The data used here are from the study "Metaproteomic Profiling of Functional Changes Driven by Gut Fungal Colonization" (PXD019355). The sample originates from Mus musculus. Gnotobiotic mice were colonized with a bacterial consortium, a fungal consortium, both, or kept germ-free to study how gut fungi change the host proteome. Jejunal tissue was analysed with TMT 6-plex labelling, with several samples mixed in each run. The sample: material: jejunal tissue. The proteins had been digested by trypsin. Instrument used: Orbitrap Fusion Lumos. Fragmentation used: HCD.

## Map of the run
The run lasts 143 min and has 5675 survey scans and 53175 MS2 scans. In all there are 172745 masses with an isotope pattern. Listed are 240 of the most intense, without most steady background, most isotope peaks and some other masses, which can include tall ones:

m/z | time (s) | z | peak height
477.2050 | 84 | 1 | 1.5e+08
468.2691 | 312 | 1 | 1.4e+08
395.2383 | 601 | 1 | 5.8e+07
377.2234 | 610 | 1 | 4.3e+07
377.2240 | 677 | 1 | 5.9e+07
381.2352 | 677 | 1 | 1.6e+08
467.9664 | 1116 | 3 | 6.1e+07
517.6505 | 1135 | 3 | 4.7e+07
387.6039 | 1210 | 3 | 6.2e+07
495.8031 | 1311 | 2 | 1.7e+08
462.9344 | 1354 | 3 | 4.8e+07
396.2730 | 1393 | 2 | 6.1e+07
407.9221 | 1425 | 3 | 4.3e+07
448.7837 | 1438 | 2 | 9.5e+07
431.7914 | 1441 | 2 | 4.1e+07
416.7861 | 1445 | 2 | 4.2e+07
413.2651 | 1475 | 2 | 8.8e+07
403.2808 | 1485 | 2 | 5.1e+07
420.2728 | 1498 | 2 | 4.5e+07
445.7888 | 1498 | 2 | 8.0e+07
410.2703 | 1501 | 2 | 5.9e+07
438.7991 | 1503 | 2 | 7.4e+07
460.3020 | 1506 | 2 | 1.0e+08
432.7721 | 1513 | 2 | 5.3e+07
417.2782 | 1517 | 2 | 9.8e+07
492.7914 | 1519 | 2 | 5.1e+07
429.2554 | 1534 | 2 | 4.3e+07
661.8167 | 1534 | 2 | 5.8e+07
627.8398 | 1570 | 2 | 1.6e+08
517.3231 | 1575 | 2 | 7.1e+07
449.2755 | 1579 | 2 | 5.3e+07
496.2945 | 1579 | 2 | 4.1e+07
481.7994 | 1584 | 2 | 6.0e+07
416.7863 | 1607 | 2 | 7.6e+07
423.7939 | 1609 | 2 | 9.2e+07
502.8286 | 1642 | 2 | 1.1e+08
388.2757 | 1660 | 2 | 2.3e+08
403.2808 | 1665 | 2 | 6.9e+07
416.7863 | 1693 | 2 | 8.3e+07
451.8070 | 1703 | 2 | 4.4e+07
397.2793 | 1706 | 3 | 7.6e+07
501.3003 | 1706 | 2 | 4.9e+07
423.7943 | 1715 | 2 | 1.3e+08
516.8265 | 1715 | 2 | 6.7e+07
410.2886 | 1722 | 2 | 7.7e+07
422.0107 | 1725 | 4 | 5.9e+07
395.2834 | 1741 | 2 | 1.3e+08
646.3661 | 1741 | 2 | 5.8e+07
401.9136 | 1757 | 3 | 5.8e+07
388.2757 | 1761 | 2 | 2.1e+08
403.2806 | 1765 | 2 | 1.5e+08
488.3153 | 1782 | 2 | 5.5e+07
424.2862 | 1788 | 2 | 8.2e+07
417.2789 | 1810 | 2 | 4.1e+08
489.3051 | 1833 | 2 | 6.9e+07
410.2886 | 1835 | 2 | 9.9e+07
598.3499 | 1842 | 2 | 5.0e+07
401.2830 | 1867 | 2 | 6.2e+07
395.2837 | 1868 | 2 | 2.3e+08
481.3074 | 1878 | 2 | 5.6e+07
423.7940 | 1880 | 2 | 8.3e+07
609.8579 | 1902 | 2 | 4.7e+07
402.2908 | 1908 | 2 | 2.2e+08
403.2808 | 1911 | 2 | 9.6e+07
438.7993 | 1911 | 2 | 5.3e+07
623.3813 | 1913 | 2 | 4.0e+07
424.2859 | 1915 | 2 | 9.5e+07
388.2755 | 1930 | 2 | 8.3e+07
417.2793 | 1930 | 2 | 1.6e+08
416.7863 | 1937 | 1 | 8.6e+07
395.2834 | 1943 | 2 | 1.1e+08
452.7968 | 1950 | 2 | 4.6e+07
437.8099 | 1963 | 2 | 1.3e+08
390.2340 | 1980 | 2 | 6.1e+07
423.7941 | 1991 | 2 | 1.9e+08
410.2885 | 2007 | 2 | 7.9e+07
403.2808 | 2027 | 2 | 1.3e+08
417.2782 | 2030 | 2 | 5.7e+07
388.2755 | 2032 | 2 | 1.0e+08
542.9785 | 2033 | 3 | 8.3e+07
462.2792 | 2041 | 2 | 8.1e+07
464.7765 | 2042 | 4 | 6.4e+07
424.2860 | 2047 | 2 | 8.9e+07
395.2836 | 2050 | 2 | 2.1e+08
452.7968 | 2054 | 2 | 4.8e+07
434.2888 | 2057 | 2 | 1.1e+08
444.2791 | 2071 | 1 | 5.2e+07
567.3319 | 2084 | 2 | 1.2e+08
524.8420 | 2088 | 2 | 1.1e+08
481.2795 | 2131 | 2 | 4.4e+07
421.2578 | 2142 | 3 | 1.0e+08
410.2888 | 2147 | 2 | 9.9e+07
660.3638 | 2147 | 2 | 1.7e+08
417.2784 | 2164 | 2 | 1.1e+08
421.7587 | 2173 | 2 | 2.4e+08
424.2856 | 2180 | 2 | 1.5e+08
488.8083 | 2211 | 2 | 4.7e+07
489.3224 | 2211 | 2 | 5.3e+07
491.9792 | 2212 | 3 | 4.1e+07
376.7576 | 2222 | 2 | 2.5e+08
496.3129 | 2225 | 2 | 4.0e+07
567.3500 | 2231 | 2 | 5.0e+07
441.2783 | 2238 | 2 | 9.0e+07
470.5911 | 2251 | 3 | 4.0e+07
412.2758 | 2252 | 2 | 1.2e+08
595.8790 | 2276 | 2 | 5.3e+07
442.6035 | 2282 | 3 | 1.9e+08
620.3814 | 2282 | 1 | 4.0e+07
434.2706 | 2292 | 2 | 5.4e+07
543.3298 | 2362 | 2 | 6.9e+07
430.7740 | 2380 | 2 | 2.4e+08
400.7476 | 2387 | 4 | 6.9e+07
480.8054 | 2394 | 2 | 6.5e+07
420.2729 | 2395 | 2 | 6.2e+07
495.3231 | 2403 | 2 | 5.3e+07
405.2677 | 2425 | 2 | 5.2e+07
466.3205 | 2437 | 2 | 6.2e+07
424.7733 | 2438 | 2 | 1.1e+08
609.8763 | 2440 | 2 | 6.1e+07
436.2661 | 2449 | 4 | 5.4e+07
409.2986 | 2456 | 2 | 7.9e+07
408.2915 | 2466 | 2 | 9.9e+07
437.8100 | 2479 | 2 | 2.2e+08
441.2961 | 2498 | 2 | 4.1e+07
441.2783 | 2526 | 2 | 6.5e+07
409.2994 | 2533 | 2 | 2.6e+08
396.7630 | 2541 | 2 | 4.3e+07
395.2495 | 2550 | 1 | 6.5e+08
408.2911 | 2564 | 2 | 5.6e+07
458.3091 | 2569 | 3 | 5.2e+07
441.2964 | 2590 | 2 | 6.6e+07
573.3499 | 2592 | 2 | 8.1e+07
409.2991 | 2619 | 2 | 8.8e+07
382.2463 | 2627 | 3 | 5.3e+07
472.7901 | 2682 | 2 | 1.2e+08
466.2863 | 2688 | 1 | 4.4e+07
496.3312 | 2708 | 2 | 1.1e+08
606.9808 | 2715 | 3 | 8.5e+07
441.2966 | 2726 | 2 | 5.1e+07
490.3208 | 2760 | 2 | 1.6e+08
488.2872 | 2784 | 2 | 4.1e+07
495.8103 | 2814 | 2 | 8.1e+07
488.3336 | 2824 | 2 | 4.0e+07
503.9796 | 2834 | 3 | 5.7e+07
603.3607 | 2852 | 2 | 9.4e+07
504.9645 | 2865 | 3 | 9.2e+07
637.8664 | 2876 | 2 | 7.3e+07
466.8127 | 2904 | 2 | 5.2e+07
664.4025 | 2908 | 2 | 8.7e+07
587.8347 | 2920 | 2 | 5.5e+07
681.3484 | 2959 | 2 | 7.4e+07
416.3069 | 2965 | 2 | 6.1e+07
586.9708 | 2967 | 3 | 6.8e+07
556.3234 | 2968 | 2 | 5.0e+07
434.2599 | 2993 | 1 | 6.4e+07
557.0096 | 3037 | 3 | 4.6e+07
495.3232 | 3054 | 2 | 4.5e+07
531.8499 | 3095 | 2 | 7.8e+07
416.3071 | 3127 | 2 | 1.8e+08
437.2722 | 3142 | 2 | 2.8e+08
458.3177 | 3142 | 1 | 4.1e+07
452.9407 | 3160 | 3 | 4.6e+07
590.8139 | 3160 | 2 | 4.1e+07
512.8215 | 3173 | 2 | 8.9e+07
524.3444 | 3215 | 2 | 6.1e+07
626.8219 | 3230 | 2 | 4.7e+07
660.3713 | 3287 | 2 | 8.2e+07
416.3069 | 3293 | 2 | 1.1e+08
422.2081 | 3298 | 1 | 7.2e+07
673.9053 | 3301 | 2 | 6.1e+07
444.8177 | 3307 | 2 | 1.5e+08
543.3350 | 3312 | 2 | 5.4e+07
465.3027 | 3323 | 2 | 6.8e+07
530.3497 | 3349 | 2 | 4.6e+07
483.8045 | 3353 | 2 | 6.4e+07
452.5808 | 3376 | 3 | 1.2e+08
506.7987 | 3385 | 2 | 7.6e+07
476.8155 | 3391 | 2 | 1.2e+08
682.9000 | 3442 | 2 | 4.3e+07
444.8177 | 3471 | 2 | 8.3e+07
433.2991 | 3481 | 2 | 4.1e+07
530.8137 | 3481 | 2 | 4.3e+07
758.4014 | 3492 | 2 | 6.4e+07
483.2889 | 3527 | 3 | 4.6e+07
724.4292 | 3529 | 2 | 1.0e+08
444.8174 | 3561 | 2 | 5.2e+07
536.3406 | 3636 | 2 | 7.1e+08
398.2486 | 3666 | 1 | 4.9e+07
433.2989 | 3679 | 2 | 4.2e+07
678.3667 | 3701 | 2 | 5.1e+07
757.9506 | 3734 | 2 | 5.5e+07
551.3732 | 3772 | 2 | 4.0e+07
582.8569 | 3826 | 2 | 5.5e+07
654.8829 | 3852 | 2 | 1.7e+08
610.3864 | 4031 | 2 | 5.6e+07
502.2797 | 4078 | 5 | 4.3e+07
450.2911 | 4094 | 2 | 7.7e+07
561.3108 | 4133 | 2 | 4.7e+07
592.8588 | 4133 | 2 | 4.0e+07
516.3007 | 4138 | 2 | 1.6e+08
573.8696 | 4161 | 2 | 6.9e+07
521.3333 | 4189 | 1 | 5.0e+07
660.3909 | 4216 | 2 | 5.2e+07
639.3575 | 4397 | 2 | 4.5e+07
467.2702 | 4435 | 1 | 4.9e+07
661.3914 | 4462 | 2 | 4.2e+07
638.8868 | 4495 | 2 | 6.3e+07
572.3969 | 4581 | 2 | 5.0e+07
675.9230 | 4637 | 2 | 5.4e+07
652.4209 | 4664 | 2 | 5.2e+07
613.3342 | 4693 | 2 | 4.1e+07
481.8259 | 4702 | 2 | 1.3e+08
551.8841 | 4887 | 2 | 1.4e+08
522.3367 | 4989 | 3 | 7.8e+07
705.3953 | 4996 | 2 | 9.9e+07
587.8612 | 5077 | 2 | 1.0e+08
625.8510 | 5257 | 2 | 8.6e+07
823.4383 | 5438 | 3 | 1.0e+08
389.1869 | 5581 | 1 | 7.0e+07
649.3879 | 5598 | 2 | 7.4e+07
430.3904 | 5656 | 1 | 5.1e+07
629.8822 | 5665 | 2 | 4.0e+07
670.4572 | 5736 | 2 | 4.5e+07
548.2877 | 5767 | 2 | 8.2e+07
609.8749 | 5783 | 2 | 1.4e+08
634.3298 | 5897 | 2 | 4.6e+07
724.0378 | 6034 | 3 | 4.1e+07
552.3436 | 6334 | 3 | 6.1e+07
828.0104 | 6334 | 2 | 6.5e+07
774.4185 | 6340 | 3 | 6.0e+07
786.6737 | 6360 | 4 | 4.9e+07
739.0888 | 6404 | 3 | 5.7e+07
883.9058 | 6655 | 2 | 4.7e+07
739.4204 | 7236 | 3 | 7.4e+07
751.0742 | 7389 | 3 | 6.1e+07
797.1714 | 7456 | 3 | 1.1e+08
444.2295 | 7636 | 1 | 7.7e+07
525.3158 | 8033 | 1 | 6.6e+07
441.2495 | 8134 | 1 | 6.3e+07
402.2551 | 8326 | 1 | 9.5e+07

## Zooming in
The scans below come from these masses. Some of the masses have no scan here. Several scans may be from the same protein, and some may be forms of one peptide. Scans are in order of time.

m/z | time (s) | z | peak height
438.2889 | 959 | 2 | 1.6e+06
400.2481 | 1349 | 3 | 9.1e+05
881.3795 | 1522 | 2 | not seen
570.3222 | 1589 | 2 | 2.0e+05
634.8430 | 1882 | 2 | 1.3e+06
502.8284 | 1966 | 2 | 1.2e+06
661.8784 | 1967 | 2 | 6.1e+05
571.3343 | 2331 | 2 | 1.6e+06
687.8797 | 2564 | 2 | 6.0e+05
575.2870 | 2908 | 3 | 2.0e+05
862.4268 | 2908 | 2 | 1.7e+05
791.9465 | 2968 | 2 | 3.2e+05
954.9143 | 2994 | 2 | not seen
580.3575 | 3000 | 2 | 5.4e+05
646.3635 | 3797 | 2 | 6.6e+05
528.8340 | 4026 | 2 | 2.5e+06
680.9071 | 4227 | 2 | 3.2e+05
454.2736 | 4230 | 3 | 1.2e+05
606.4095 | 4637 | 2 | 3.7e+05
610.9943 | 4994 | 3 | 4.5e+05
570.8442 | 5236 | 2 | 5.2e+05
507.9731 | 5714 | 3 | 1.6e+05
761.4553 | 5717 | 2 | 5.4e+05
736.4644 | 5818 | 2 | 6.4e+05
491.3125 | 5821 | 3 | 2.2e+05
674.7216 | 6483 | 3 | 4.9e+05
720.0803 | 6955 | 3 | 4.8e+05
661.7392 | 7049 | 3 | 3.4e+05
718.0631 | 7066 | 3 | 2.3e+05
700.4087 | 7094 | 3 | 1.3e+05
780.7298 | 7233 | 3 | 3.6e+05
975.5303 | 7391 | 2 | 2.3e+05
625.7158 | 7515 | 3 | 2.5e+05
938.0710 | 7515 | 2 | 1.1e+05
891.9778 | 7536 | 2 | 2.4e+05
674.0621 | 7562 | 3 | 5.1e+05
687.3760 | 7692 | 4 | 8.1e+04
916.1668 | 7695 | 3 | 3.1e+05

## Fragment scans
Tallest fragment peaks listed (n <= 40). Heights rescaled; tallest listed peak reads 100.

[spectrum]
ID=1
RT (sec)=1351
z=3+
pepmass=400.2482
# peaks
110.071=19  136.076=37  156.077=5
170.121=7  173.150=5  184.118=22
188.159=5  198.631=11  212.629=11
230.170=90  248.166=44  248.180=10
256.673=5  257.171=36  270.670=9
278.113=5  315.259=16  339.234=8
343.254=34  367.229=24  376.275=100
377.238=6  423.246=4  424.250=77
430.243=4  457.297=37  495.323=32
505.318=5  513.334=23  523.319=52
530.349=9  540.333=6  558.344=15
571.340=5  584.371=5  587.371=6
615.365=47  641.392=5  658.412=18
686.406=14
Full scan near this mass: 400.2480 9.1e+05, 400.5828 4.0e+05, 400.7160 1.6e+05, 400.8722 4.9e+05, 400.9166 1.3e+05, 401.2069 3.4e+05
Likeliest peptide: [TMT6plex]-INTGAHK[TMT6plex] 0.99
From: Apolipoprotein B-100 (Apob, E9Q414)
Peaks accounted for: 110.07 immonium H, 230.17 tag ion, 257.17 y2++, 315.26 a1, 343.25 b1, 376.28 y1, 457.30 b2, 495.32 y2-H2O, 513.33 y2, 530.35 a3, 540.33 b3-H2O, 558.34 b3, 584.37 y3, 587.37 a4, 615.37 b4, 641.39 y4, 658.41 a5, 686.41 b5

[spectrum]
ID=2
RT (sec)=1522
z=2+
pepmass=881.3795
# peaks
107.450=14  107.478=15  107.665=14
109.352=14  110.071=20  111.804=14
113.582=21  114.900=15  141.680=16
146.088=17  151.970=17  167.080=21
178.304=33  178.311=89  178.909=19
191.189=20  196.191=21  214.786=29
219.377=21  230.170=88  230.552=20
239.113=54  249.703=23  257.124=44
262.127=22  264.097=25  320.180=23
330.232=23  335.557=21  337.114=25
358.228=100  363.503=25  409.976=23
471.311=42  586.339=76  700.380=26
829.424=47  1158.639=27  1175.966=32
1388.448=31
Likeliest peptide: [TMT6plex]-QIDNEC[Carbamidomethyl]TGNEDHT 0.99
From: Apolipoprotein B-100 (Apob, E9Q414)
Peaks accounted for: 110.07 immonium H, 230.17 tag ion, 239.11 y2-H2O, 257.12 y2, 330.23 a1, 358.23 b1, 471.31 b2, 586.34 b3, 700.38 b4, 829.42 b5

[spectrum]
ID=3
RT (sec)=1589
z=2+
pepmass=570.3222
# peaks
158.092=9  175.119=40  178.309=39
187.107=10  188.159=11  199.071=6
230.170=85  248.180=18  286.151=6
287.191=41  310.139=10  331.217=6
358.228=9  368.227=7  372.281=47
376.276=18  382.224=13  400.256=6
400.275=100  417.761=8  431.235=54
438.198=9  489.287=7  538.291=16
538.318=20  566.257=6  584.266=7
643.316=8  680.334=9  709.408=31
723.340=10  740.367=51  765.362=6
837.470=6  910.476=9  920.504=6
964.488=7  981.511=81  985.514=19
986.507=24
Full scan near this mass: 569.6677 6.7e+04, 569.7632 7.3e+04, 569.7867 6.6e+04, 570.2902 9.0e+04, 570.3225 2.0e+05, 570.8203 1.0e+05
Likeliest peptide: [TMT6plex]-GIPPDQQR 0.99
From: Ubiquitin-ribosomal protein eL40 fusion protein (Uba52, P62984) (or a close relative)
Peaks accounted for: 158.09 y1-NH3, 175.12 y1, 230.17 tag ion, 286.15 y2-NH3, 287.19 b1, 310.14 int PPD, 372.28 a2, 400.28 b2, 431.24 y3, 438.20 int PPDQ, 566.26 int PPDQQ, 643.32 y5, 709.41 b5, 723.34 y6-NH3, 740.37 y6, 837.47 b6

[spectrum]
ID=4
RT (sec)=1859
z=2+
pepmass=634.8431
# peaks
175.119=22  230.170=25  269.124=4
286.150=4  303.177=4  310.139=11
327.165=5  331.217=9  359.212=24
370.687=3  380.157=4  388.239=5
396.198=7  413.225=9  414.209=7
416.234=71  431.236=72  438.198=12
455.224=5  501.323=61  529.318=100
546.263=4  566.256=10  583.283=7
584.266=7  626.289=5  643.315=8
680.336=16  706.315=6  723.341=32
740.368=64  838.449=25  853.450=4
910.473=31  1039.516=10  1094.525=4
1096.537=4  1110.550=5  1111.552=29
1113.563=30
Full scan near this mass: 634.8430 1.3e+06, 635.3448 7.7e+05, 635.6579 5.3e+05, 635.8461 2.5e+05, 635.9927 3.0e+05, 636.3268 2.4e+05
Against scan 3, this peptide measures about 129.04 Da heavier. The peaks in common include that scan's y1, y3, y5 and y6. Moved by the same mass: that scan's b1 to 416.23 (b2 here), b2 to 529.32 (b3 here), b5 to 838.45 (b6 here).
Likeliest peptide: [TMT6plex]-EGIPPDQQR 0.99
From: Ubiquitin-ribosomal protein eL40 fusion protein (Uba52, P62984) (or a close relative)
Peaks accounted for: 175.12 y1, 230.17 tag ion, 286.15 y2-NH3, 303.18 y2, 310.14 int PPD, 331.22 a1, 359.21 b1, 370.69 y6++, 388.24 a2, 413.23 y3-H2O, 414.21 y3-NH3, 416.23 b2, 431.24 y3, 438.20 int PPDQ, 501.32 a3, 529.32 b3, 546.26 y4, 566.26 int PPDQQ, 626.29 y5-NH3, 643.32 y5, 723.34 y6-NH3, 740.37 y6, 838.45 b6, 853.45 y7, 910.47 y8

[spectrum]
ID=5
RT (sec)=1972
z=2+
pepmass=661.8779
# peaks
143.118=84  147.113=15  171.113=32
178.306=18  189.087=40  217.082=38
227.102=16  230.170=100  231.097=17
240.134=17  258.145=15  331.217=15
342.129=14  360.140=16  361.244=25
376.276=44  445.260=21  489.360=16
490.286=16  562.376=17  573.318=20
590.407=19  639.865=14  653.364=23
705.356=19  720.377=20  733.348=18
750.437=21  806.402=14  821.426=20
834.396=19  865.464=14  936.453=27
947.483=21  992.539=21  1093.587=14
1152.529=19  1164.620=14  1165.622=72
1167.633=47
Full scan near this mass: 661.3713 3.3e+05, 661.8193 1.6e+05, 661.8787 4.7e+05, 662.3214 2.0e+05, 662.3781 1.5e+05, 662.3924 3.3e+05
Likeliest peptide: [TMT6plex]-TNQC[Carbamidomethyl]TLK[TMT6plex] 0.99
From: Apolipoprotein B-100 (Apob, E9Q414)
Peaks accounted for: 230.17 tag ion, 331.22 b1, 376.28 y1, 445.26 b2, 489.36 y2, 573.32 b3, 590.41 y3, 653.36 p-NH3++, 705.36 a4, 733.35 b4, 750.44 y4, 806.40 a5, 834.40 b5, 947.48 b6, 992.54 y6

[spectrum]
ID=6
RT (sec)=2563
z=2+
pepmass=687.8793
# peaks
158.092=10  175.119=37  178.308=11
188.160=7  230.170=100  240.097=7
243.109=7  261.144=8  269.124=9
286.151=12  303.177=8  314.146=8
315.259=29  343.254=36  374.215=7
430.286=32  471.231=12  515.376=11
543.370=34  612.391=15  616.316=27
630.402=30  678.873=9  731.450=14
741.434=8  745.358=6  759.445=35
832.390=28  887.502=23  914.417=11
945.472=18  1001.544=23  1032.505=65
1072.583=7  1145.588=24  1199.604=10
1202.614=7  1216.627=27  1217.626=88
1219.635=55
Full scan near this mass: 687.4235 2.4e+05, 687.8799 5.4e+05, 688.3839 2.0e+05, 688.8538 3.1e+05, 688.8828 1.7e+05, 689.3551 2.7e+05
Likeliest peptide: [TMT6plex]-LSISEQNAQR 0.99
From: Apolipoprotein B-100 (Apob, E9Q414)
Peaks accounted for: 158.09 y1-NH3, 175.12 y1, 230.17 tag ion, 243.11 int QN, 286.15 y2-NH3, 303.18 y2, 314.15 int QNA, 315.26 a1, 343.25 b1, 374.22 y3, 430.29 b2, 471.23 y4-NH3, 515.38 a3, 543.37 b3, 612.39 b4-H2O, 616.32 y5, 630.40 b4, 678.87 p-H2O++, 731.45 a5, 741.43 b5-H2O, 745.36 y6, 759.45 b5, 832.39 y7, 887.50 b6, 945.47 y8, 1001.54 b7, 1032.51 y9, 1072.58 b8

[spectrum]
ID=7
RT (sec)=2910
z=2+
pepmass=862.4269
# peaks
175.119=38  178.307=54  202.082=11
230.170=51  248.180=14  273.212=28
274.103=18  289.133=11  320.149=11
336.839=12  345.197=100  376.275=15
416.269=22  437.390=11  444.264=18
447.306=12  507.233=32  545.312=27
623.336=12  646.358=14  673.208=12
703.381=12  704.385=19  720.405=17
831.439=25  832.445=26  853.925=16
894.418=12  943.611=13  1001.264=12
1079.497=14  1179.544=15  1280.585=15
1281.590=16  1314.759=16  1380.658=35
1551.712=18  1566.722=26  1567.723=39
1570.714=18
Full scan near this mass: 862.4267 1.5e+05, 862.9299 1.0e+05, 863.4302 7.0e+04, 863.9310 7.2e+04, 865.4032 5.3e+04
Likeliest peptide: [TMT6plex]-DVTTGQLSGESNMR 0.99
From: Apolipoprotein B-100 (Apob, E9Q414)
Peaks accounted for: 175.12 y1, 230.17 tag ion, 274.10 int SGE, 289.13 y2-NH3, 345.20 b1, 416.27 a2, 444.26 b2, 507.23 y4, 545.31 b3, 646.36 b4, 703.38 b5, 831.44 b6, 832.45 b6 isotope, 1179.54 y11, 1280.59 y12, 1281.59 y12 isotope

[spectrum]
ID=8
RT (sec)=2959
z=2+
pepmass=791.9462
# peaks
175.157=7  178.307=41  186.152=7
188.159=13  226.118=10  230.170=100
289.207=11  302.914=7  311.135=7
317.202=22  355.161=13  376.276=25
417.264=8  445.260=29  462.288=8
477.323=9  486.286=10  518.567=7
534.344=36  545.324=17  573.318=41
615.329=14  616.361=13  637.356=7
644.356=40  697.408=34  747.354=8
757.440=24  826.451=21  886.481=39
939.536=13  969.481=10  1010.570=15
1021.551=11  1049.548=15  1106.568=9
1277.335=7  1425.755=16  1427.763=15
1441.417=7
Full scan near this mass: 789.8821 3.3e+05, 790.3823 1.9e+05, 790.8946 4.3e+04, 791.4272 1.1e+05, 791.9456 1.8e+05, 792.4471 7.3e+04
Likeliest peptide: [TMT6plex]-SQQALEYGTK[TMT6plex] 0.99
From: Succinate--CoA ligase [ADP/GDP-forming] subunit alpha, mitochondrial (Suclg1, Q9WUM5)
Peaks accounted for: 230.17 tag ion, 289.21 a1, 317.20 b1, 376.28 y1, 417.26 a2, 445.26 b2, 477.32 y2, 534.34 y3, 545.32 a3, 573.32 b3, 616.36 a4, 644.36 b4, 697.41 y4, 757.44 b5, 826.45 y5, 886.48 b6, 939.54 y6, 1010.57 y7, 1021.55 a7, 1049.55 b7, 1106.57 b8

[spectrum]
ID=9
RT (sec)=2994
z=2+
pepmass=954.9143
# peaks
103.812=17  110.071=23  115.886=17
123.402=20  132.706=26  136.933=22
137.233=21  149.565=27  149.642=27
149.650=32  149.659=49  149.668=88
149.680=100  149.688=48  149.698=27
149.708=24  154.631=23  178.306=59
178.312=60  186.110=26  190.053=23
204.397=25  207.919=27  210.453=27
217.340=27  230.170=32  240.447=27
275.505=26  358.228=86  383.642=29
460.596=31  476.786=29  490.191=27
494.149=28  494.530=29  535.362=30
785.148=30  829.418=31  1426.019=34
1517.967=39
Likeliest peptide: [TMT6plex]-QIDNEC[Carbamidomethyl]TGNEDHTF 0.50
From: Apolipoprotein B-100 (Apob, E9Q414), if the peptide is right
Peaks accounted for: 110.07 immonium H, 230.17 tag ion, 358.23 b1, 829.42 b5

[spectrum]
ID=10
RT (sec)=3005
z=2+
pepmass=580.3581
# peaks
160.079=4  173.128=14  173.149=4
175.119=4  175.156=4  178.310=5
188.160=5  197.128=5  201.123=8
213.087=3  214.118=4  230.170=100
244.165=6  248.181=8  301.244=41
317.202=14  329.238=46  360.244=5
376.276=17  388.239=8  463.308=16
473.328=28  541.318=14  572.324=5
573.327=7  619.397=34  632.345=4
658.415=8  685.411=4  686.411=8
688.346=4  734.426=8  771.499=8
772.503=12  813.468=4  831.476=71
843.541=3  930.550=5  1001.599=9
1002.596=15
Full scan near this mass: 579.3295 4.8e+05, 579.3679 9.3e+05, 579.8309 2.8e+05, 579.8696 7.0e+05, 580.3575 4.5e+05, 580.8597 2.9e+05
Likeliest peptide: [TMT6plex]-VPDGVSK[TMT6plex] 0.99
From: Apolipoprotein B-100 (Apob, E9Q414)
Peaks accounted for: 213.09 int PD, 230.17 tag ion, 301.24 a1, 329.24 b1, 376.28 y1, 463.31 y2, 541.32 b3, 619.40 y4, 734.43 y5, 813.47 y6-H2O, 831.48 y6

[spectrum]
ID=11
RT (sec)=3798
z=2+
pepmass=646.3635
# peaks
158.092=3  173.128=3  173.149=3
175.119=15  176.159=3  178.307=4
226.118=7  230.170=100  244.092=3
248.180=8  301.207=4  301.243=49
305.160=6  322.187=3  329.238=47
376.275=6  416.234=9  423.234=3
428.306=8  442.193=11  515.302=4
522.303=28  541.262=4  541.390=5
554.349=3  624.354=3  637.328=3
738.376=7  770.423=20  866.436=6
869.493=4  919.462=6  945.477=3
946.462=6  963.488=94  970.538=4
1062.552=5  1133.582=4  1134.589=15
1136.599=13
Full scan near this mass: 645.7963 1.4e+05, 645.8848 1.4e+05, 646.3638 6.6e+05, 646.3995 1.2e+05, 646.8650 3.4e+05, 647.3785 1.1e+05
Likeliest peptide: [TMT6plex]-VPQTDVTFR 0.99
From: Apolipoprotein B-100 (Apob, E9Q414)
Peaks accounted for: 158.09 y1-NH3, 175.12 y1, 226.12 int PQ, 230.17 tag ion, 301.24 a1, 305.16 y2-NH3, 322.19 y2, 329.24 b1, 423.23 y3, 442.19 int PQTD, 522.30 y4, 541.26 int PQTDV, 554.35 b3, 637.33 y5, 738.38 y6, 770.42 b5, 866.44 y7, 869.49 b6, 945.48 y8-H2O, 946.46 y8-NH3, 963.49 y8, 970.54 b7

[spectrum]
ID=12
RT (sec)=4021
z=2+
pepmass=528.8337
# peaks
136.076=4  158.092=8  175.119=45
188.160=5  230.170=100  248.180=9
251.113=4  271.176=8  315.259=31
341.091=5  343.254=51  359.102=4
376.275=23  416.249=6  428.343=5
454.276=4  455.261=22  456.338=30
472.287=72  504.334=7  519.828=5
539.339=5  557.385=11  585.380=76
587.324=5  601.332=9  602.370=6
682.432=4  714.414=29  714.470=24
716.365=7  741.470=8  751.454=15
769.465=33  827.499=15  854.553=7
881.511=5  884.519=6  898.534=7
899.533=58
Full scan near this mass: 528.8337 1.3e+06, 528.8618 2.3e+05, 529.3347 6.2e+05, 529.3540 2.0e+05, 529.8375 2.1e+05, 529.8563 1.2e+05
Likeliest peptide: [TMT6plex]-IIEPSLR 0.99
From: Ubiquitin-ribosomal protein eL40 fusion protein (Uba52, P62984)
Peaks accounted for: 158.09 y1-NH3, 175.12 y1, 230.17 tag ion, 271.18 y2-NH3, 315.26 a1, 343.25 b1, 428.34 a2, 454.28 y4-H2O, 455.26 y4-NH3, 456.34 b2, 472.29 y4, 519.83 p-H2O++, 557.39 a3, 585.38 b3, 601.33 y5, 682.43 b4, 714.41 y6, 741.47 a5, 751.45 b5-H2O, 769.47 b5

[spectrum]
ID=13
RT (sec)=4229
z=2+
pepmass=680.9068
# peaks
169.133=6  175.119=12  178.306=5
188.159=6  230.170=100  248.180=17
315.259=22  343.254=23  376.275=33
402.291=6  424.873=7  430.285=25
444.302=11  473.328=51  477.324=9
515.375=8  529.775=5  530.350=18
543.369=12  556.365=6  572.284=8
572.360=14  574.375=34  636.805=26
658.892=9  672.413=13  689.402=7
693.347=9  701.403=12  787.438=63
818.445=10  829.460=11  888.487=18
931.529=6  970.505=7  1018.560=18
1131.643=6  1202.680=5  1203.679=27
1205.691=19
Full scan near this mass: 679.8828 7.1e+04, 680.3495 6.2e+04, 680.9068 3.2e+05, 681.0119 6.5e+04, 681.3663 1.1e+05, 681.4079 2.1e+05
Likeliest peptide: [TMT6plex]-LSLEDTPK[TMT6plex] 0.99
From: Apolipoprotein B-100 (Apob, E9Q414)
Peaks accounted for: 230.17 tag ion, 315.26 a1, 343.25 b1, 376.28 y1, 402.29 a2, 430.29 b2, 473.33 y2, 515.38 a3, 543.37 b3, 556.37 y3-H2O, 574.38 y3, 672.41 b4, 689.40 y4, 787.44 b5, 818.45 y5, 888.49 b6, 931.53 y6, 1018.56 y7

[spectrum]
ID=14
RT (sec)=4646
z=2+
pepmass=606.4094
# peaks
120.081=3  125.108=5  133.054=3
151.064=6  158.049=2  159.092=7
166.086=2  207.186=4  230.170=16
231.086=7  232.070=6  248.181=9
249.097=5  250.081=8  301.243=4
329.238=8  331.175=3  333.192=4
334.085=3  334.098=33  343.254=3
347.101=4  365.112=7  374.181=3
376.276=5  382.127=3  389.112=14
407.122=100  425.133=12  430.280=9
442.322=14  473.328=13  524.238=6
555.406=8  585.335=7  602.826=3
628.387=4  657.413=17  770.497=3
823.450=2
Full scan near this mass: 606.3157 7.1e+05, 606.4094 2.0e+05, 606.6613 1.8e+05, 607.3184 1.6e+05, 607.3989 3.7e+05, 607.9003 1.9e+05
Likeliest peptide: [TMT6plex]-VIIPSPK[TMT6plex] 0.95
From: Apolipoprotein B-100 (Apob, E9Q414)
Peaks accounted for: 230.17 tag ion, 301.24 a1, 329.24 b1, 376.28 y1, 442.32 b2, 473.33 y2, 555.41 b3, 657.41 y4, 770.50 y5

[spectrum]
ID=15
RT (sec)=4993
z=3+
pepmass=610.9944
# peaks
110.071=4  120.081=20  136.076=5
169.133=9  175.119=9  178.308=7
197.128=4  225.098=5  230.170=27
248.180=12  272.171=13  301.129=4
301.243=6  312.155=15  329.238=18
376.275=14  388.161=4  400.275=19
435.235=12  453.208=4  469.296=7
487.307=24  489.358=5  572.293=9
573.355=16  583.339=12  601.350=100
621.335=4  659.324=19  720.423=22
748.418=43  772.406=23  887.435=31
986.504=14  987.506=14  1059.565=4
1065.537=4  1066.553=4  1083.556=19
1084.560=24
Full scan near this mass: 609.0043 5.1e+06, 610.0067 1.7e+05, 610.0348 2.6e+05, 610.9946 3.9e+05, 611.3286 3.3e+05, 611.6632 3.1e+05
Likeliest peptide: [TMT6plex]-VASNFPVDLSHYPR 0.99
From: Apolipoprotein B-100 (Apob, E9Q414)
Peaks accounted for: 110.07 immonium H, 120.08 immonium F, 136.08 immonium Y, 169.13 int PV-CO, 175.12 y1, 197.13 int PV, 225.10 int SH, 230.17 tag ion, 272.17 y2, 301.13 int HY, 301.24 a1, 312.16 int PVD, 329.24 b1, 388.16 int SHY, 400.28 b2, 435.24 y3, 453.21 int DLSH, 469.30 b3-H2O, 487.31 b3, 572.29 y4, 573.36 a4, 583.34 b4-H2O, 601.35 b4, 659.32 y5, 720.42 a5, 748.42 b5, 772.41 y6, 887.44 y7, 986.50 y8, 987.51 y8 isotope, 1059.57 b8, 1065.54 y9-H2O, 1083.56 y9, 1084.56 y9 isotope

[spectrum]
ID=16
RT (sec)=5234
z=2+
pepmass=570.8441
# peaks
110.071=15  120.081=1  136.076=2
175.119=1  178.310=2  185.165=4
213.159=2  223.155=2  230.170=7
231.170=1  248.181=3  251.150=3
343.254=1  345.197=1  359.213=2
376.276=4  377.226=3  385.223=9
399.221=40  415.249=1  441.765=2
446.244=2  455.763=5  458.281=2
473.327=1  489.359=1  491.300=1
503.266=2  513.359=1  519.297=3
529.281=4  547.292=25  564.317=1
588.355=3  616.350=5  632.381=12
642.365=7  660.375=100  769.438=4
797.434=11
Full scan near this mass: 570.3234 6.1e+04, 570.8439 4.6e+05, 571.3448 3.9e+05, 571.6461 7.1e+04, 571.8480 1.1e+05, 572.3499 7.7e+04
Likeliest peptide: [TMT6plex]-ESTLHLVL 0.99
From: Ubiquitin-ribosomal protein eL40 fusion protein (Uba52, P62984) (or a close relative)
Peaks accounted for: 110.07 immonium H, 213.16 y2-H2O, 223.16 int LH-CO, 230.17 tag ion, 231.17 y2, 251.15 int LH, 359.21 b1, 399.22 b5++, 446.24 b2, 455.76 b6++, 519.30 a3, 529.28 b3-H2O, 547.29 b3, 632.38 a4, 642.37 b4-H2O, 660.38 b4, 769.44 a5, 797.43 b5

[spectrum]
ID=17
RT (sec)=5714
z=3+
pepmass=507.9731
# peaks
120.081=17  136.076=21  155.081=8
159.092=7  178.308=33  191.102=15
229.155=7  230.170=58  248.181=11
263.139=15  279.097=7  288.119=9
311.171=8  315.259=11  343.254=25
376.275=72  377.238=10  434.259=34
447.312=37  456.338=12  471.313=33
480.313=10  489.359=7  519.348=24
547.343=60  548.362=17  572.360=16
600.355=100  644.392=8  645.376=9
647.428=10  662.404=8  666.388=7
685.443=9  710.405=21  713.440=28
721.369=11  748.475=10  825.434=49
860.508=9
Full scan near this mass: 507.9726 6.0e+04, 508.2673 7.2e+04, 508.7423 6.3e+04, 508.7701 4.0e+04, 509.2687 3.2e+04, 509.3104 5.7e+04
Likeliest peptide: [TMT6plex]-LQEIFNTAK[TMT6plex] 0.99
From: Apolipoprotein B-100 (Apob, E9Q414)
Peaks accounted for: 120.08 immonium F, 230.17 tag ion, 315.26 a1, 343.25 b1, 376.28 y1, 447.31 y2, 471.31 b2, 548.36 y3, 572.36 a3, 600.36 b3, 644.39 y4-H2O, 645.38 y4-NH3, 662.40 y4, 685.44 a4, 713.44 b4, 860.51 b5

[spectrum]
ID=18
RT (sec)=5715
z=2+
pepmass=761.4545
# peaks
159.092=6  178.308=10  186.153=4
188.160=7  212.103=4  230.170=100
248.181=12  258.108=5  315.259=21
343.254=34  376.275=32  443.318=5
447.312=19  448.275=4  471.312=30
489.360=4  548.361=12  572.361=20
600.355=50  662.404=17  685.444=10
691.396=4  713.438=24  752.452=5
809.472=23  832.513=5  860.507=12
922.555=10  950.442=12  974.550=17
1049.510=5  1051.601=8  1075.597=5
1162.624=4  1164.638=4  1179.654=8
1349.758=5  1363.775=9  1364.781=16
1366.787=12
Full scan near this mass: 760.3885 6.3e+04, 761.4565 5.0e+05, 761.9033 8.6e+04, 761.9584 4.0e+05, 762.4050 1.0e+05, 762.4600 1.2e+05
The same neutral mass as scan 17, at another charge and at about the same time. Recurring here: scan 17's b2, b3, b4, b5, y1, y2, y3 and y4.
Likeliest peptide: [TMT6plex]-LQEIFNTAK[TMT6plex] 0.99
From: Apolipoprotein B-100 (Apob, E9Q414)
Peaks accounted for: 230.17 tag ion, 258.11 int QE, 315.26 a1, 343.25 b1, 376.28 y1, 443.32 a2, 447.31 y2, 471.31 b2, 548.36 y3, 572.36 a3, 600.36 b3, 662.40 y4, 685.44 a4, 713.44 b4, 752.45 p-H2O++, 809.47 y5, 832.51 a5, 860.51 b5, 922.56 y6, 974.55 b6, 1051.60 y7, 1075.60 b7, 1162.62 y8-NH3, 1179.65 y8

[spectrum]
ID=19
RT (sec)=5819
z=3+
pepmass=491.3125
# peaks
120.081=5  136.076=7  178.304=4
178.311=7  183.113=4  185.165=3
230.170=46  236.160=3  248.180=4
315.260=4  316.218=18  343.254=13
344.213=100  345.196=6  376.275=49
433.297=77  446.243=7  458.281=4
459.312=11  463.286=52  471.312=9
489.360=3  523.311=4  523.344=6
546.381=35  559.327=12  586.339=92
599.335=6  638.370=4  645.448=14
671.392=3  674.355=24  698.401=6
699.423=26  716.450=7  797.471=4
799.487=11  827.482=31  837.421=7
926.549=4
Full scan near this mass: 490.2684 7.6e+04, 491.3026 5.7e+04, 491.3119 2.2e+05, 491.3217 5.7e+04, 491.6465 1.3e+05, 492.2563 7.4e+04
Likeliest peptide: [TMT6plex]-LQDLQVLGK[TMT6plex] 0.99
From: Apolipoprotein B-100 (Apob, E9Q414)
Peaks accounted for: 230.17 tag ion, 315.26 a1, 343.25 b1, 376.28 y1, 433.30 y2, 471.31 b2, 546.38 y3, 586.34 b3, 645.45 y4, 699.42 b4, 799.49 a5, 827.48 b5, 926.55 b6

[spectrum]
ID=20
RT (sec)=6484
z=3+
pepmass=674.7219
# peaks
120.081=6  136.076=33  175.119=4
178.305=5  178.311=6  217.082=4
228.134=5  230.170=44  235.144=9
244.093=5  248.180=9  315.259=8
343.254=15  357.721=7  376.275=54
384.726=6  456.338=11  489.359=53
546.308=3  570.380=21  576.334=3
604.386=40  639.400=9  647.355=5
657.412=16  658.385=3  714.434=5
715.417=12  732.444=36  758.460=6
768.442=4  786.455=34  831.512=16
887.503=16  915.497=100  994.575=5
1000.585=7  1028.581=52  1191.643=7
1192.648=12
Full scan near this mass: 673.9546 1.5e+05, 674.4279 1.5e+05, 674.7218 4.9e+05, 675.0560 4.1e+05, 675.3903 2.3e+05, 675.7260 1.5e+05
Likeliest peptide: [TMT6plex]-ILNSEELYVQDLK[TMT6plex] 0.99
From: Apolipoprotein B-100 (Apob, E9Q414)
Peaks accounted for: 136.08 immonium Y, 217.08 int SE, 228.13 int LN, 230.17 tag ion, 244.09 int QD, 315.26 a1, 343.25 b1, 357.72 y4-H2O++, 376.28 y1, 456.34 b2, 489.36 y2, 570.38 b3, 604.39 y3, 639.40 b4-H2O, 657.41 b4, 714.43 y4-H2O, 715.42 y4-NH3, 732.44 y4, 758.46 a5, 768.44 b5-H2O, 786.46 b5, 831.51 y5, 887.50 a6, 915.50 b6, 994.58 y6, 1000.59 a7, 1028.58 b7, 1191.64 b8

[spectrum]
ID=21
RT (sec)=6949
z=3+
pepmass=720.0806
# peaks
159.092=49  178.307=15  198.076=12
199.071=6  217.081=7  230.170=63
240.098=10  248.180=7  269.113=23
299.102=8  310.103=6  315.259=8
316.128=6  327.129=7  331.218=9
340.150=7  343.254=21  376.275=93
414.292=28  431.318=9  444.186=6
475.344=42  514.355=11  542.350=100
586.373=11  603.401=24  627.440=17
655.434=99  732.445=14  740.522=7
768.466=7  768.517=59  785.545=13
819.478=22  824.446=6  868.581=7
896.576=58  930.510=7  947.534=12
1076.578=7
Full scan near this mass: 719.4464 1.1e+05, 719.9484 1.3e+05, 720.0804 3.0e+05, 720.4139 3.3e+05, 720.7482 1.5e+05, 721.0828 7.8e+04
Likeliest peptide: [TMT6plex]-IAQLLQWEQSEQVK[TMT6plex] 0.99
From: Apolipoprotein B-100 (Apob, E9Q414)
Peaks accounted for: 159.09 immonium W, 199.07 int SE-H2O, 217.08 int SE, 230.17 tag ion, 315.26 a1, 316.13 int WE, 343.25 b1, 376.28 y1, 414.29 b2, 444.19 int QWE, 475.34 y2, 514.36 a3, 542.35 b3, 586.37 y3-NH3, 603.40 y3, 627.44 a4, 655.43 b4, 732.45 y4, 740.52 a5, 768.52 b5, 819.48 y5, 868.58 a6, 896.58 b6, 930.51 y6-NH3, 947.53 y6, 1076.58 y7

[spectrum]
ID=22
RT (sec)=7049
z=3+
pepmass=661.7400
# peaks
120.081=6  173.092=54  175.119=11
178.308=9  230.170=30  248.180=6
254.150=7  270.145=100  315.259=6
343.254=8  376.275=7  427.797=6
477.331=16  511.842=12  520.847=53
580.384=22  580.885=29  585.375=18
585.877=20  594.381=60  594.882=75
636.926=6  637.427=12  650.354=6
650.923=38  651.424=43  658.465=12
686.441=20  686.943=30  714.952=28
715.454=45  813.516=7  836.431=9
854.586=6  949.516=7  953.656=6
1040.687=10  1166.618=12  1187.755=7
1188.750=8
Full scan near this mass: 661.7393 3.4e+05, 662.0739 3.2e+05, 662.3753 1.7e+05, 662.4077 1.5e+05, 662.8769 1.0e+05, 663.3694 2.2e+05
Likeliest peptide: [TMT6plex]-AK[TMT6plex]PVVSFIAGITAPPG 0.99
From: Succinate--CoA ligase [ADP/GDP-forming] subunit alpha, mitochondrial (Suclg1, Q9WUM5)
Peaks accounted for: 120.08 immonium F, 173.09 y2, 230.17 tag ion, 270.15 y3, 427.80 b4++, 477.33 b5++, 511.84 b6-H2O++, 520.85 b6++, 585.38 b7-H2O++, 585.88 b7-H2O++ isotope, 594.38 b7++, 594.88 b7++ isotope, 650.92 b8++, 651.42 b8++ isotope, 658.47 b2, 686.44 b9++, 686.94 b9++ isotope, 714.95 b10++, 715.45 b10++ isotope, 854.59 b4, 953.66 b5, 1040.69 b6, 1187.76 b7, 1188.75 b7 isotope

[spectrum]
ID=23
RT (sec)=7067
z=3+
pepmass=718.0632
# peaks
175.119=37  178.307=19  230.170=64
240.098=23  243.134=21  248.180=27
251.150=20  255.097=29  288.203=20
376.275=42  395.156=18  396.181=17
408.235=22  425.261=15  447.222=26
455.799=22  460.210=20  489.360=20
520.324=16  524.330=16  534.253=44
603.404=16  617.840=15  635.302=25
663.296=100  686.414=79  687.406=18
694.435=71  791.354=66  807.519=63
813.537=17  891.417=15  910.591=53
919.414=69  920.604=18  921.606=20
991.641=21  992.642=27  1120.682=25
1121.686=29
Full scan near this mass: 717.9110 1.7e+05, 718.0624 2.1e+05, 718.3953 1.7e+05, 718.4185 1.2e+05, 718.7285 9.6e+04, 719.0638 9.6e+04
Likeliest peptide: [TMT6plex]-GC[Carbamidomethyl]SEQQLEAILGIVHLR 0.99
From: ATP-binding cassette sub-family D member 1 (Abcd1, P48410)
Peaks accounted for: 175.12 y1, 230.17 tag ion, 243.13 int LE, 251.15 int HL, 288.20 y2, 408.24 y3-NH3, 425.26 y3, 447.22 b2, 524.33 y4, 534.25 b3, 635.30 a4, 663.30 b4, 694.44 y6, 791.35 b5, 807.52 y7, 891.42 a6, 919.41 b6, 920.60 y8, 921.61 y8 isotope, 991.64 y9, 1120.68 y10, 1121.69 y10 isotope

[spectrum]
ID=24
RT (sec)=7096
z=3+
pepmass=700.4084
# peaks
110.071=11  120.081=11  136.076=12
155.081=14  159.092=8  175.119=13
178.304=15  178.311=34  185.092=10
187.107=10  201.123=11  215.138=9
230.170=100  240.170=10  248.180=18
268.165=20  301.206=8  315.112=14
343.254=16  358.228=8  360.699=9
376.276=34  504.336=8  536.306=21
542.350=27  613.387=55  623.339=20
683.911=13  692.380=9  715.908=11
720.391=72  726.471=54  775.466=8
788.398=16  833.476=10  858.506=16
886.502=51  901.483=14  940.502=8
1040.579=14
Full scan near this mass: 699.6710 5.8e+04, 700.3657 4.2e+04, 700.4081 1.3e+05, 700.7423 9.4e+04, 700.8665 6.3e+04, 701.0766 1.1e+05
Likeliest peptide: [TMT6plex]-AGIAALC[Carbamidomethyl]PGLLLPSC[Carbamidomethyl]K[TMT6plex] 0.99
From: Ribonuclease inhibitor (Rnh1, Q91VI7)
Peaks accounted for: 155.08 int PG, 185.09 int PS, 230.17 tag ion, 268.17 int PGL, 301.21 b1, 315.11 int C[Carbamidomethyl]PG, 358.23 b2, 360.70 y4++, 376.28 y1, 536.31 y2, 542.35 b4, 613.39 b5, 623.34 y3, 720.39 y4, 726.47 b6, 833.48 y5, 858.51 a7, 886.50 b7, 1040.58 b9

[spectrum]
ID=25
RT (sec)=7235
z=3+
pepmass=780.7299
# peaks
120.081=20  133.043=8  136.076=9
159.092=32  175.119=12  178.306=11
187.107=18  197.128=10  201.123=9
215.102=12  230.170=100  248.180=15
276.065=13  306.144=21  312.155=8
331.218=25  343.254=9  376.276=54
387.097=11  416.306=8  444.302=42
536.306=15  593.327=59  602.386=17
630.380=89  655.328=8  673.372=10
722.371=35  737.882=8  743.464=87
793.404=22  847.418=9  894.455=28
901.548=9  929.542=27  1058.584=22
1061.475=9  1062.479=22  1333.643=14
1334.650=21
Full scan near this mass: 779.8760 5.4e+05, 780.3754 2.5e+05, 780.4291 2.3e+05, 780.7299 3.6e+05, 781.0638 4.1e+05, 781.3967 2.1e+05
Likeliest peptide: [TMT6plex]-TLWLWEC[Carbamidomethyl]DITAEGC[Carbamidomethyl]K[TMT6plex] 0.99
From: Ribonuclease inhibitor (Rnh1, Q91VI7)
Peaks accounted for: 133.04 immonium C(cam), 159.09 immonium W, 230.17 tag ion, 276.07 int C[Carbamidomethyl]D, 331.22 b1, 376.28 y1, 416.31 a2, 444.30 b2, 536.31 y2, 593.33 y3, 602.39 a3, 630.38 b3, 722.37 y4, 743.46 b4, 793.40 y5, 894.46 y6, 901.55 a5, 929.54 b5, 1058.58 b6, 1333.64 b8, 1334.65 b8 isotope

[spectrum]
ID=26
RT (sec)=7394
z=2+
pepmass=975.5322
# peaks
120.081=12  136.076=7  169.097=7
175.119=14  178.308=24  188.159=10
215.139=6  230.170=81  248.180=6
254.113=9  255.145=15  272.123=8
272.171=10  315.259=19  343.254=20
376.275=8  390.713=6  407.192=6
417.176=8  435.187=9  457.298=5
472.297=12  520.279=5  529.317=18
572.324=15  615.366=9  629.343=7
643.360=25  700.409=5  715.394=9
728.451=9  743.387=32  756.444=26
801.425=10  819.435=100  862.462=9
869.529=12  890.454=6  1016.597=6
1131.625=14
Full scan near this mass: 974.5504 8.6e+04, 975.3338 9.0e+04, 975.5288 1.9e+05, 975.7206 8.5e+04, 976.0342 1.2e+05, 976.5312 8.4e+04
Likeliest peptide: [TMT6plex]-IEGNLIFDPSSYLPR 0.99
From: Apolipoprotein B-100 (Apob, E9Q414)
Peaks accounted for: 120.08 immonium F, 136.08 immonium Y, 175.12 y1, 230.17 tag ion, 254.11 int PSS-H2O, 255.15 y2-NH3, 272.12 int PSS, 272.17 y2, 315.26 a1, 343.25 b1, 435.19 int PSSY, 472.30 b2, 529.32 b3, 615.37 a4, 643.36 b4, 728.45 a5, 756.44 b5, 801.43 y7-H2O, 819.44 y7, 869.53 b6, 1016.60 b7, 1131.63 b8

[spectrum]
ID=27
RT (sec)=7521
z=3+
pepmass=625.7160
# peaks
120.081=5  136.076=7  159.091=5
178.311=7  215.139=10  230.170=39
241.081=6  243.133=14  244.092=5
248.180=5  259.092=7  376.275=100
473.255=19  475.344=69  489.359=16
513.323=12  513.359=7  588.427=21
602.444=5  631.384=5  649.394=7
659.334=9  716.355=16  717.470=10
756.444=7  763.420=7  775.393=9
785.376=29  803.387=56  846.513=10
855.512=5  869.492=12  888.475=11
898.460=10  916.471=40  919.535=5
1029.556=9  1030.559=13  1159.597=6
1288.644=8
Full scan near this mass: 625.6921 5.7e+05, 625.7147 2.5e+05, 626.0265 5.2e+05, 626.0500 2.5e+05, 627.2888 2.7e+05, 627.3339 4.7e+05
Likeliest peptide: [TMT6plex]-SPVLQDIAGYLLK[TMT6plex] 0.90
From: Apolipoprotein B-100 (Apob, E9Q414)
Peaks accounted for: 136.08 immonium Y, 230.17 tag ion, 376.28 y1, 489.36 y2, 513.32 b3, 602.44 y3, 869.49 b6

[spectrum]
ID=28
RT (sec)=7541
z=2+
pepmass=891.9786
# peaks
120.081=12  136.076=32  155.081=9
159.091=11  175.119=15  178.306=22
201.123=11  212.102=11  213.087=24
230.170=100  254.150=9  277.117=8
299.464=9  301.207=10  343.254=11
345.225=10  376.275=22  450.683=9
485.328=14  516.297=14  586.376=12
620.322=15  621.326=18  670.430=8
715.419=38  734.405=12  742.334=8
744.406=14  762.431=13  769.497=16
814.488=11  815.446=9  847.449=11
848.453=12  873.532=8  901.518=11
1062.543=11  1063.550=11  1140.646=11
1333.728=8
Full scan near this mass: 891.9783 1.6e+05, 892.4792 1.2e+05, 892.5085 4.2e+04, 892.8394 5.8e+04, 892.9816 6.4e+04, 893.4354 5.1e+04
Likeliest peptide: [TMT6plex]-AALTEVSLGSIYQAM 0.85
From: Apolipoprotein B-100 (Apob, E9Q414)
Peaks accounted for: 136.08 immonium Y, 230.17 tag ion, 301.21 b1, 485.33 b3, 586.38 b4, 715.42 b5, 814.49 b6, 901.52 b7, 1140.65 b10-H2O

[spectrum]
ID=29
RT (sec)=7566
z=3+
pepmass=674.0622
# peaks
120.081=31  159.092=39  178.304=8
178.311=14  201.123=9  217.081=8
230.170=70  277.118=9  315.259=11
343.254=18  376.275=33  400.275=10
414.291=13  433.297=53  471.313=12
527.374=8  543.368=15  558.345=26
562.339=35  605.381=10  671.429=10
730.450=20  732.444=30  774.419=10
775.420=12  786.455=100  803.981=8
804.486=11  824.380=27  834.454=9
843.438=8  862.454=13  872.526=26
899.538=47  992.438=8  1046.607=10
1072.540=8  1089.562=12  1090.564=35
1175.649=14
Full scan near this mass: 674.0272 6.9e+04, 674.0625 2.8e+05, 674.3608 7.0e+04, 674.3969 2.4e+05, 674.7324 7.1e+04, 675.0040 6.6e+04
Likeliest peptide: [TMT6plex]-GLASLDLFEIGLEGK[TMT6plex] 0.99
From: Apolipoprotein B-100 (Apob, E9Q414)
Peaks accounted for: 120.08 immonium F, 201.12 int SL, 230.17 tag ion, 277.12 int FE, 376.28 y1, 400.28 b2, 433.30 y2, 471.31 b3, 558.35 b4, 562.34 y3, 671.43 b5, 732.44 y5, 786.46 b6, 899.54 b7, 1046.61 b8, 1175.65 b9

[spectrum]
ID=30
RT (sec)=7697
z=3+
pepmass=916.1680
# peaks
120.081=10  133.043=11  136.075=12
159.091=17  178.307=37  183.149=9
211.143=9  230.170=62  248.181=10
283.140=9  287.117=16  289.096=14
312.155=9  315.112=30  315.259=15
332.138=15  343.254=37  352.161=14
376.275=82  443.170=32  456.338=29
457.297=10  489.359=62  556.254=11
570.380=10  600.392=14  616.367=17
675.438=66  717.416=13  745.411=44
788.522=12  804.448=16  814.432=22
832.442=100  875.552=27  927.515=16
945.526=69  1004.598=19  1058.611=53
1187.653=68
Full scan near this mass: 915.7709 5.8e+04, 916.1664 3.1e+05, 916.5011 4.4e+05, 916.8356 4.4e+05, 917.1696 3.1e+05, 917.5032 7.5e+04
Likeliest peptide: [TMT6plex]-LLC[Carbamidomethyl]ESLLEPGC[Carbamidomethyl]QLESLWIK[TMT6plex] 0.99
From: Ribonuclease inhibitor (Rnh1, Q91VI7)
Peaks accounted for: 133.04 immonium C(cam), 159.09 immonium W, 230.17 tag ion, 289.10 int C[Carbamidomethyl]Q, 315.11 int PGC[Carbamidomethyl], 315.26 a1, 343.25 b1, 376.28 y1, 443.17 int PGC[Carbamidomethyl]Q, 456.34 b2, 489.36 y2, 556.25 int PGC[Carbamidomethyl]QL, 616.37 b3, 675.44 y3, 717.42 a4, 745.41 b4, 788.52 y4, 804.45 a5, 814.43 b5-H2O, 832.44 b5, 875.55 y5, 927.52 b6-H2O, 945.53 b6, 1004.60 y6, 1058.61 b7, 1187.65 b8

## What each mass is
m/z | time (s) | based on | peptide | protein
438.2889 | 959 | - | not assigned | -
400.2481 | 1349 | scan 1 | [TMT6plex]-INTGAHK[TMT6plex] | Apob
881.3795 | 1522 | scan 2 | [TMT6plex]-QIDNEC[Carbamidomethyl]TGNEDHT | Apob
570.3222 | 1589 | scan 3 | [TMT6plex]-GIPPDQQR | Uba52 (or a close relative)
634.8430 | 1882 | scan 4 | [TMT6plex]-EGIPPDQQR | Uba52 (or a close relative)
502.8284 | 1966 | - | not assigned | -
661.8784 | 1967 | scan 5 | [TMT6plex]-TNQC[Carbamidomethyl]TLK[TMT6plex] | Apob
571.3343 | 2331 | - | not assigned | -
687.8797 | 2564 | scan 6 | [TMT6plex]-LSISEQNAQR | Apob
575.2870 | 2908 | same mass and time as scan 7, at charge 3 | [TMT6plex]-DVTTGQLSGESNMR | Apob
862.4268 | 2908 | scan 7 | [TMT6plex]-DVTTGQLSGESNMR | Apob
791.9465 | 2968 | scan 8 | [TMT6plex]-SQQALEYGTK[TMT6plex] | Suclg1
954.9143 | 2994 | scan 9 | [TMT6plex]-QIDNEC[Carbamidomethyl]TGNEDHTF (uncertain) | Apob, if the peptide is right
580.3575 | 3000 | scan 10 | [TMT6plex]-VPDGVSK[TMT6plex] | Apob
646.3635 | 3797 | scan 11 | [TMT6plex]-VPQTDVTFR | Apob
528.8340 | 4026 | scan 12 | [TMT6plex]-IIEPSLR | Uba52
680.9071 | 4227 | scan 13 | [TMT6plex]-LSLEDTPK[TMT6plex] | Apob
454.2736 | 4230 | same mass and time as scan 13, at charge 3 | [TMT6plex]-LSLEDTPK[TMT6plex] | Apob
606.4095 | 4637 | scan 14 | [TMT6plex]-VIIPSPK[TMT6plex] | Apob
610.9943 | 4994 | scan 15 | [TMT6plex]-VASNFPVDLSHYPR | Apob
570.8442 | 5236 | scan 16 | [TMT6plex]-ESTLHLVL | Uba52 (or a close relative)
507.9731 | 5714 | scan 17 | [TMT6plex]-LQEIFNTAK[TMT6plex] | Apob
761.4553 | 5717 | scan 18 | [TMT6plex]-LQEIFNTAK[TMT6plex] | Apob
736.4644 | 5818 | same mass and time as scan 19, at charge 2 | [TMT6plex]-LQDLQVLGK[TMT6plex] | Apob
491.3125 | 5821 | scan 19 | [TMT6plex]-LQDLQVLGK[TMT6plex] | Apob
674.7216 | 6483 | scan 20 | [TMT6plex]-ILNSEELYVQDLK[TMT6plex] | Apob
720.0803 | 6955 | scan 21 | [TMT6plex]-IAQLLQWEQSEQVK[TMT6plex] | Apob
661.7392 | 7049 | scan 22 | [TMT6plex]-AK[TMT6plex]PVVSFIAGITAPPG | Suclg1
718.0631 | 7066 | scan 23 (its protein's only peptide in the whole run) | [TMT6plex]-GC[Carbamidomethyl]SEQQLEAILGIVHLR | Abcd1 (rests on one peptide)
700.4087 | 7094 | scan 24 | [TMT6plex]-AGIAALC[Carbamidomethyl]PGLLLPSC[Carbamidomethyl]K[TMT6plex] | Rnh1
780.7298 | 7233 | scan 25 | [TMT6plex]-TLWLWEC[Carbamidomethyl]DITAEGC[Carbamidomethyl]K[TMT6plex] | Rnh1
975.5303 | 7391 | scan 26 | [TMT6plex]-IEGNLIFDPSSYLPR | Apob
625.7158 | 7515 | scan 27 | [TMT6plex]-SPVLQDIAGYLLK[TMT6plex] | Apob
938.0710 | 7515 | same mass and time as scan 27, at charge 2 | [TMT6plex]-SPVLQDIAGYLLK[TMT6plex] | Apob
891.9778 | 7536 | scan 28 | [TMT6plex]-AALTEVSLGSIYQAM | Apob
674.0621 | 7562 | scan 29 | [TMT6plex]-GLASLDLFEIGLEGK[TMT6plex] | Apob
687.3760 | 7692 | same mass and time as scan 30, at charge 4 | [TMT6plex]-LLC[Carbamidomethyl]ESLLEPGC[Carbamidomethyl]QLESLWIK[TMT6plex] | Rnh1
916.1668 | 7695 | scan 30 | [TMT6plex]-LLC[Carbamidomethyl]ESLLEPGC[Carbamidomethyl]QLESLWIK[TMT6plex] | Rnh1

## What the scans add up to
- Scans 1, 2, 5, 6, 7, 10, 11, 13, 14, 15, 17, 18, 19, 20, 21, 26, 27, 28 and 29: 18 peptides of Apolipoprotein B-100 (Apob, E9Q414). These scans cover residues 94-100, 286-293, 335-344, 426-434, 460-485, 577-590, 600-612, 655-669, 681-695, 726-732, 789-797, 924-930, 1189-1202, 1216-1224, 1508-1521, 1636-1642 and 1703-1717 of its 4505 residues. Scan 9 may belong here too.
- Scans 3, 4, 12 and 16: 4 peptides of Ubiquitin-ribosomal protein eL40 fusion protein (Uba52, P62984). These scans cover residues 34-42, 64-71 and 77-83 of its 128 residues. 3 of the peptides could also come from a close relative.
- Scans 8 and 22: 2 peptides of Succinate--CoA ligase [ADP/GDP-forming] subunit alpha, mitochondrial (Suclg1, Q9WUM5). These scans cover residues 72-81 and 279-294 of its 346 residues.
- Scans 24, 25 and 30: 3 peptides of Ribonuclease inhibitor (Rnh1, Q91VI7). These scans cover residues 237-252, 255-269 and 298-316 of its 456 residues.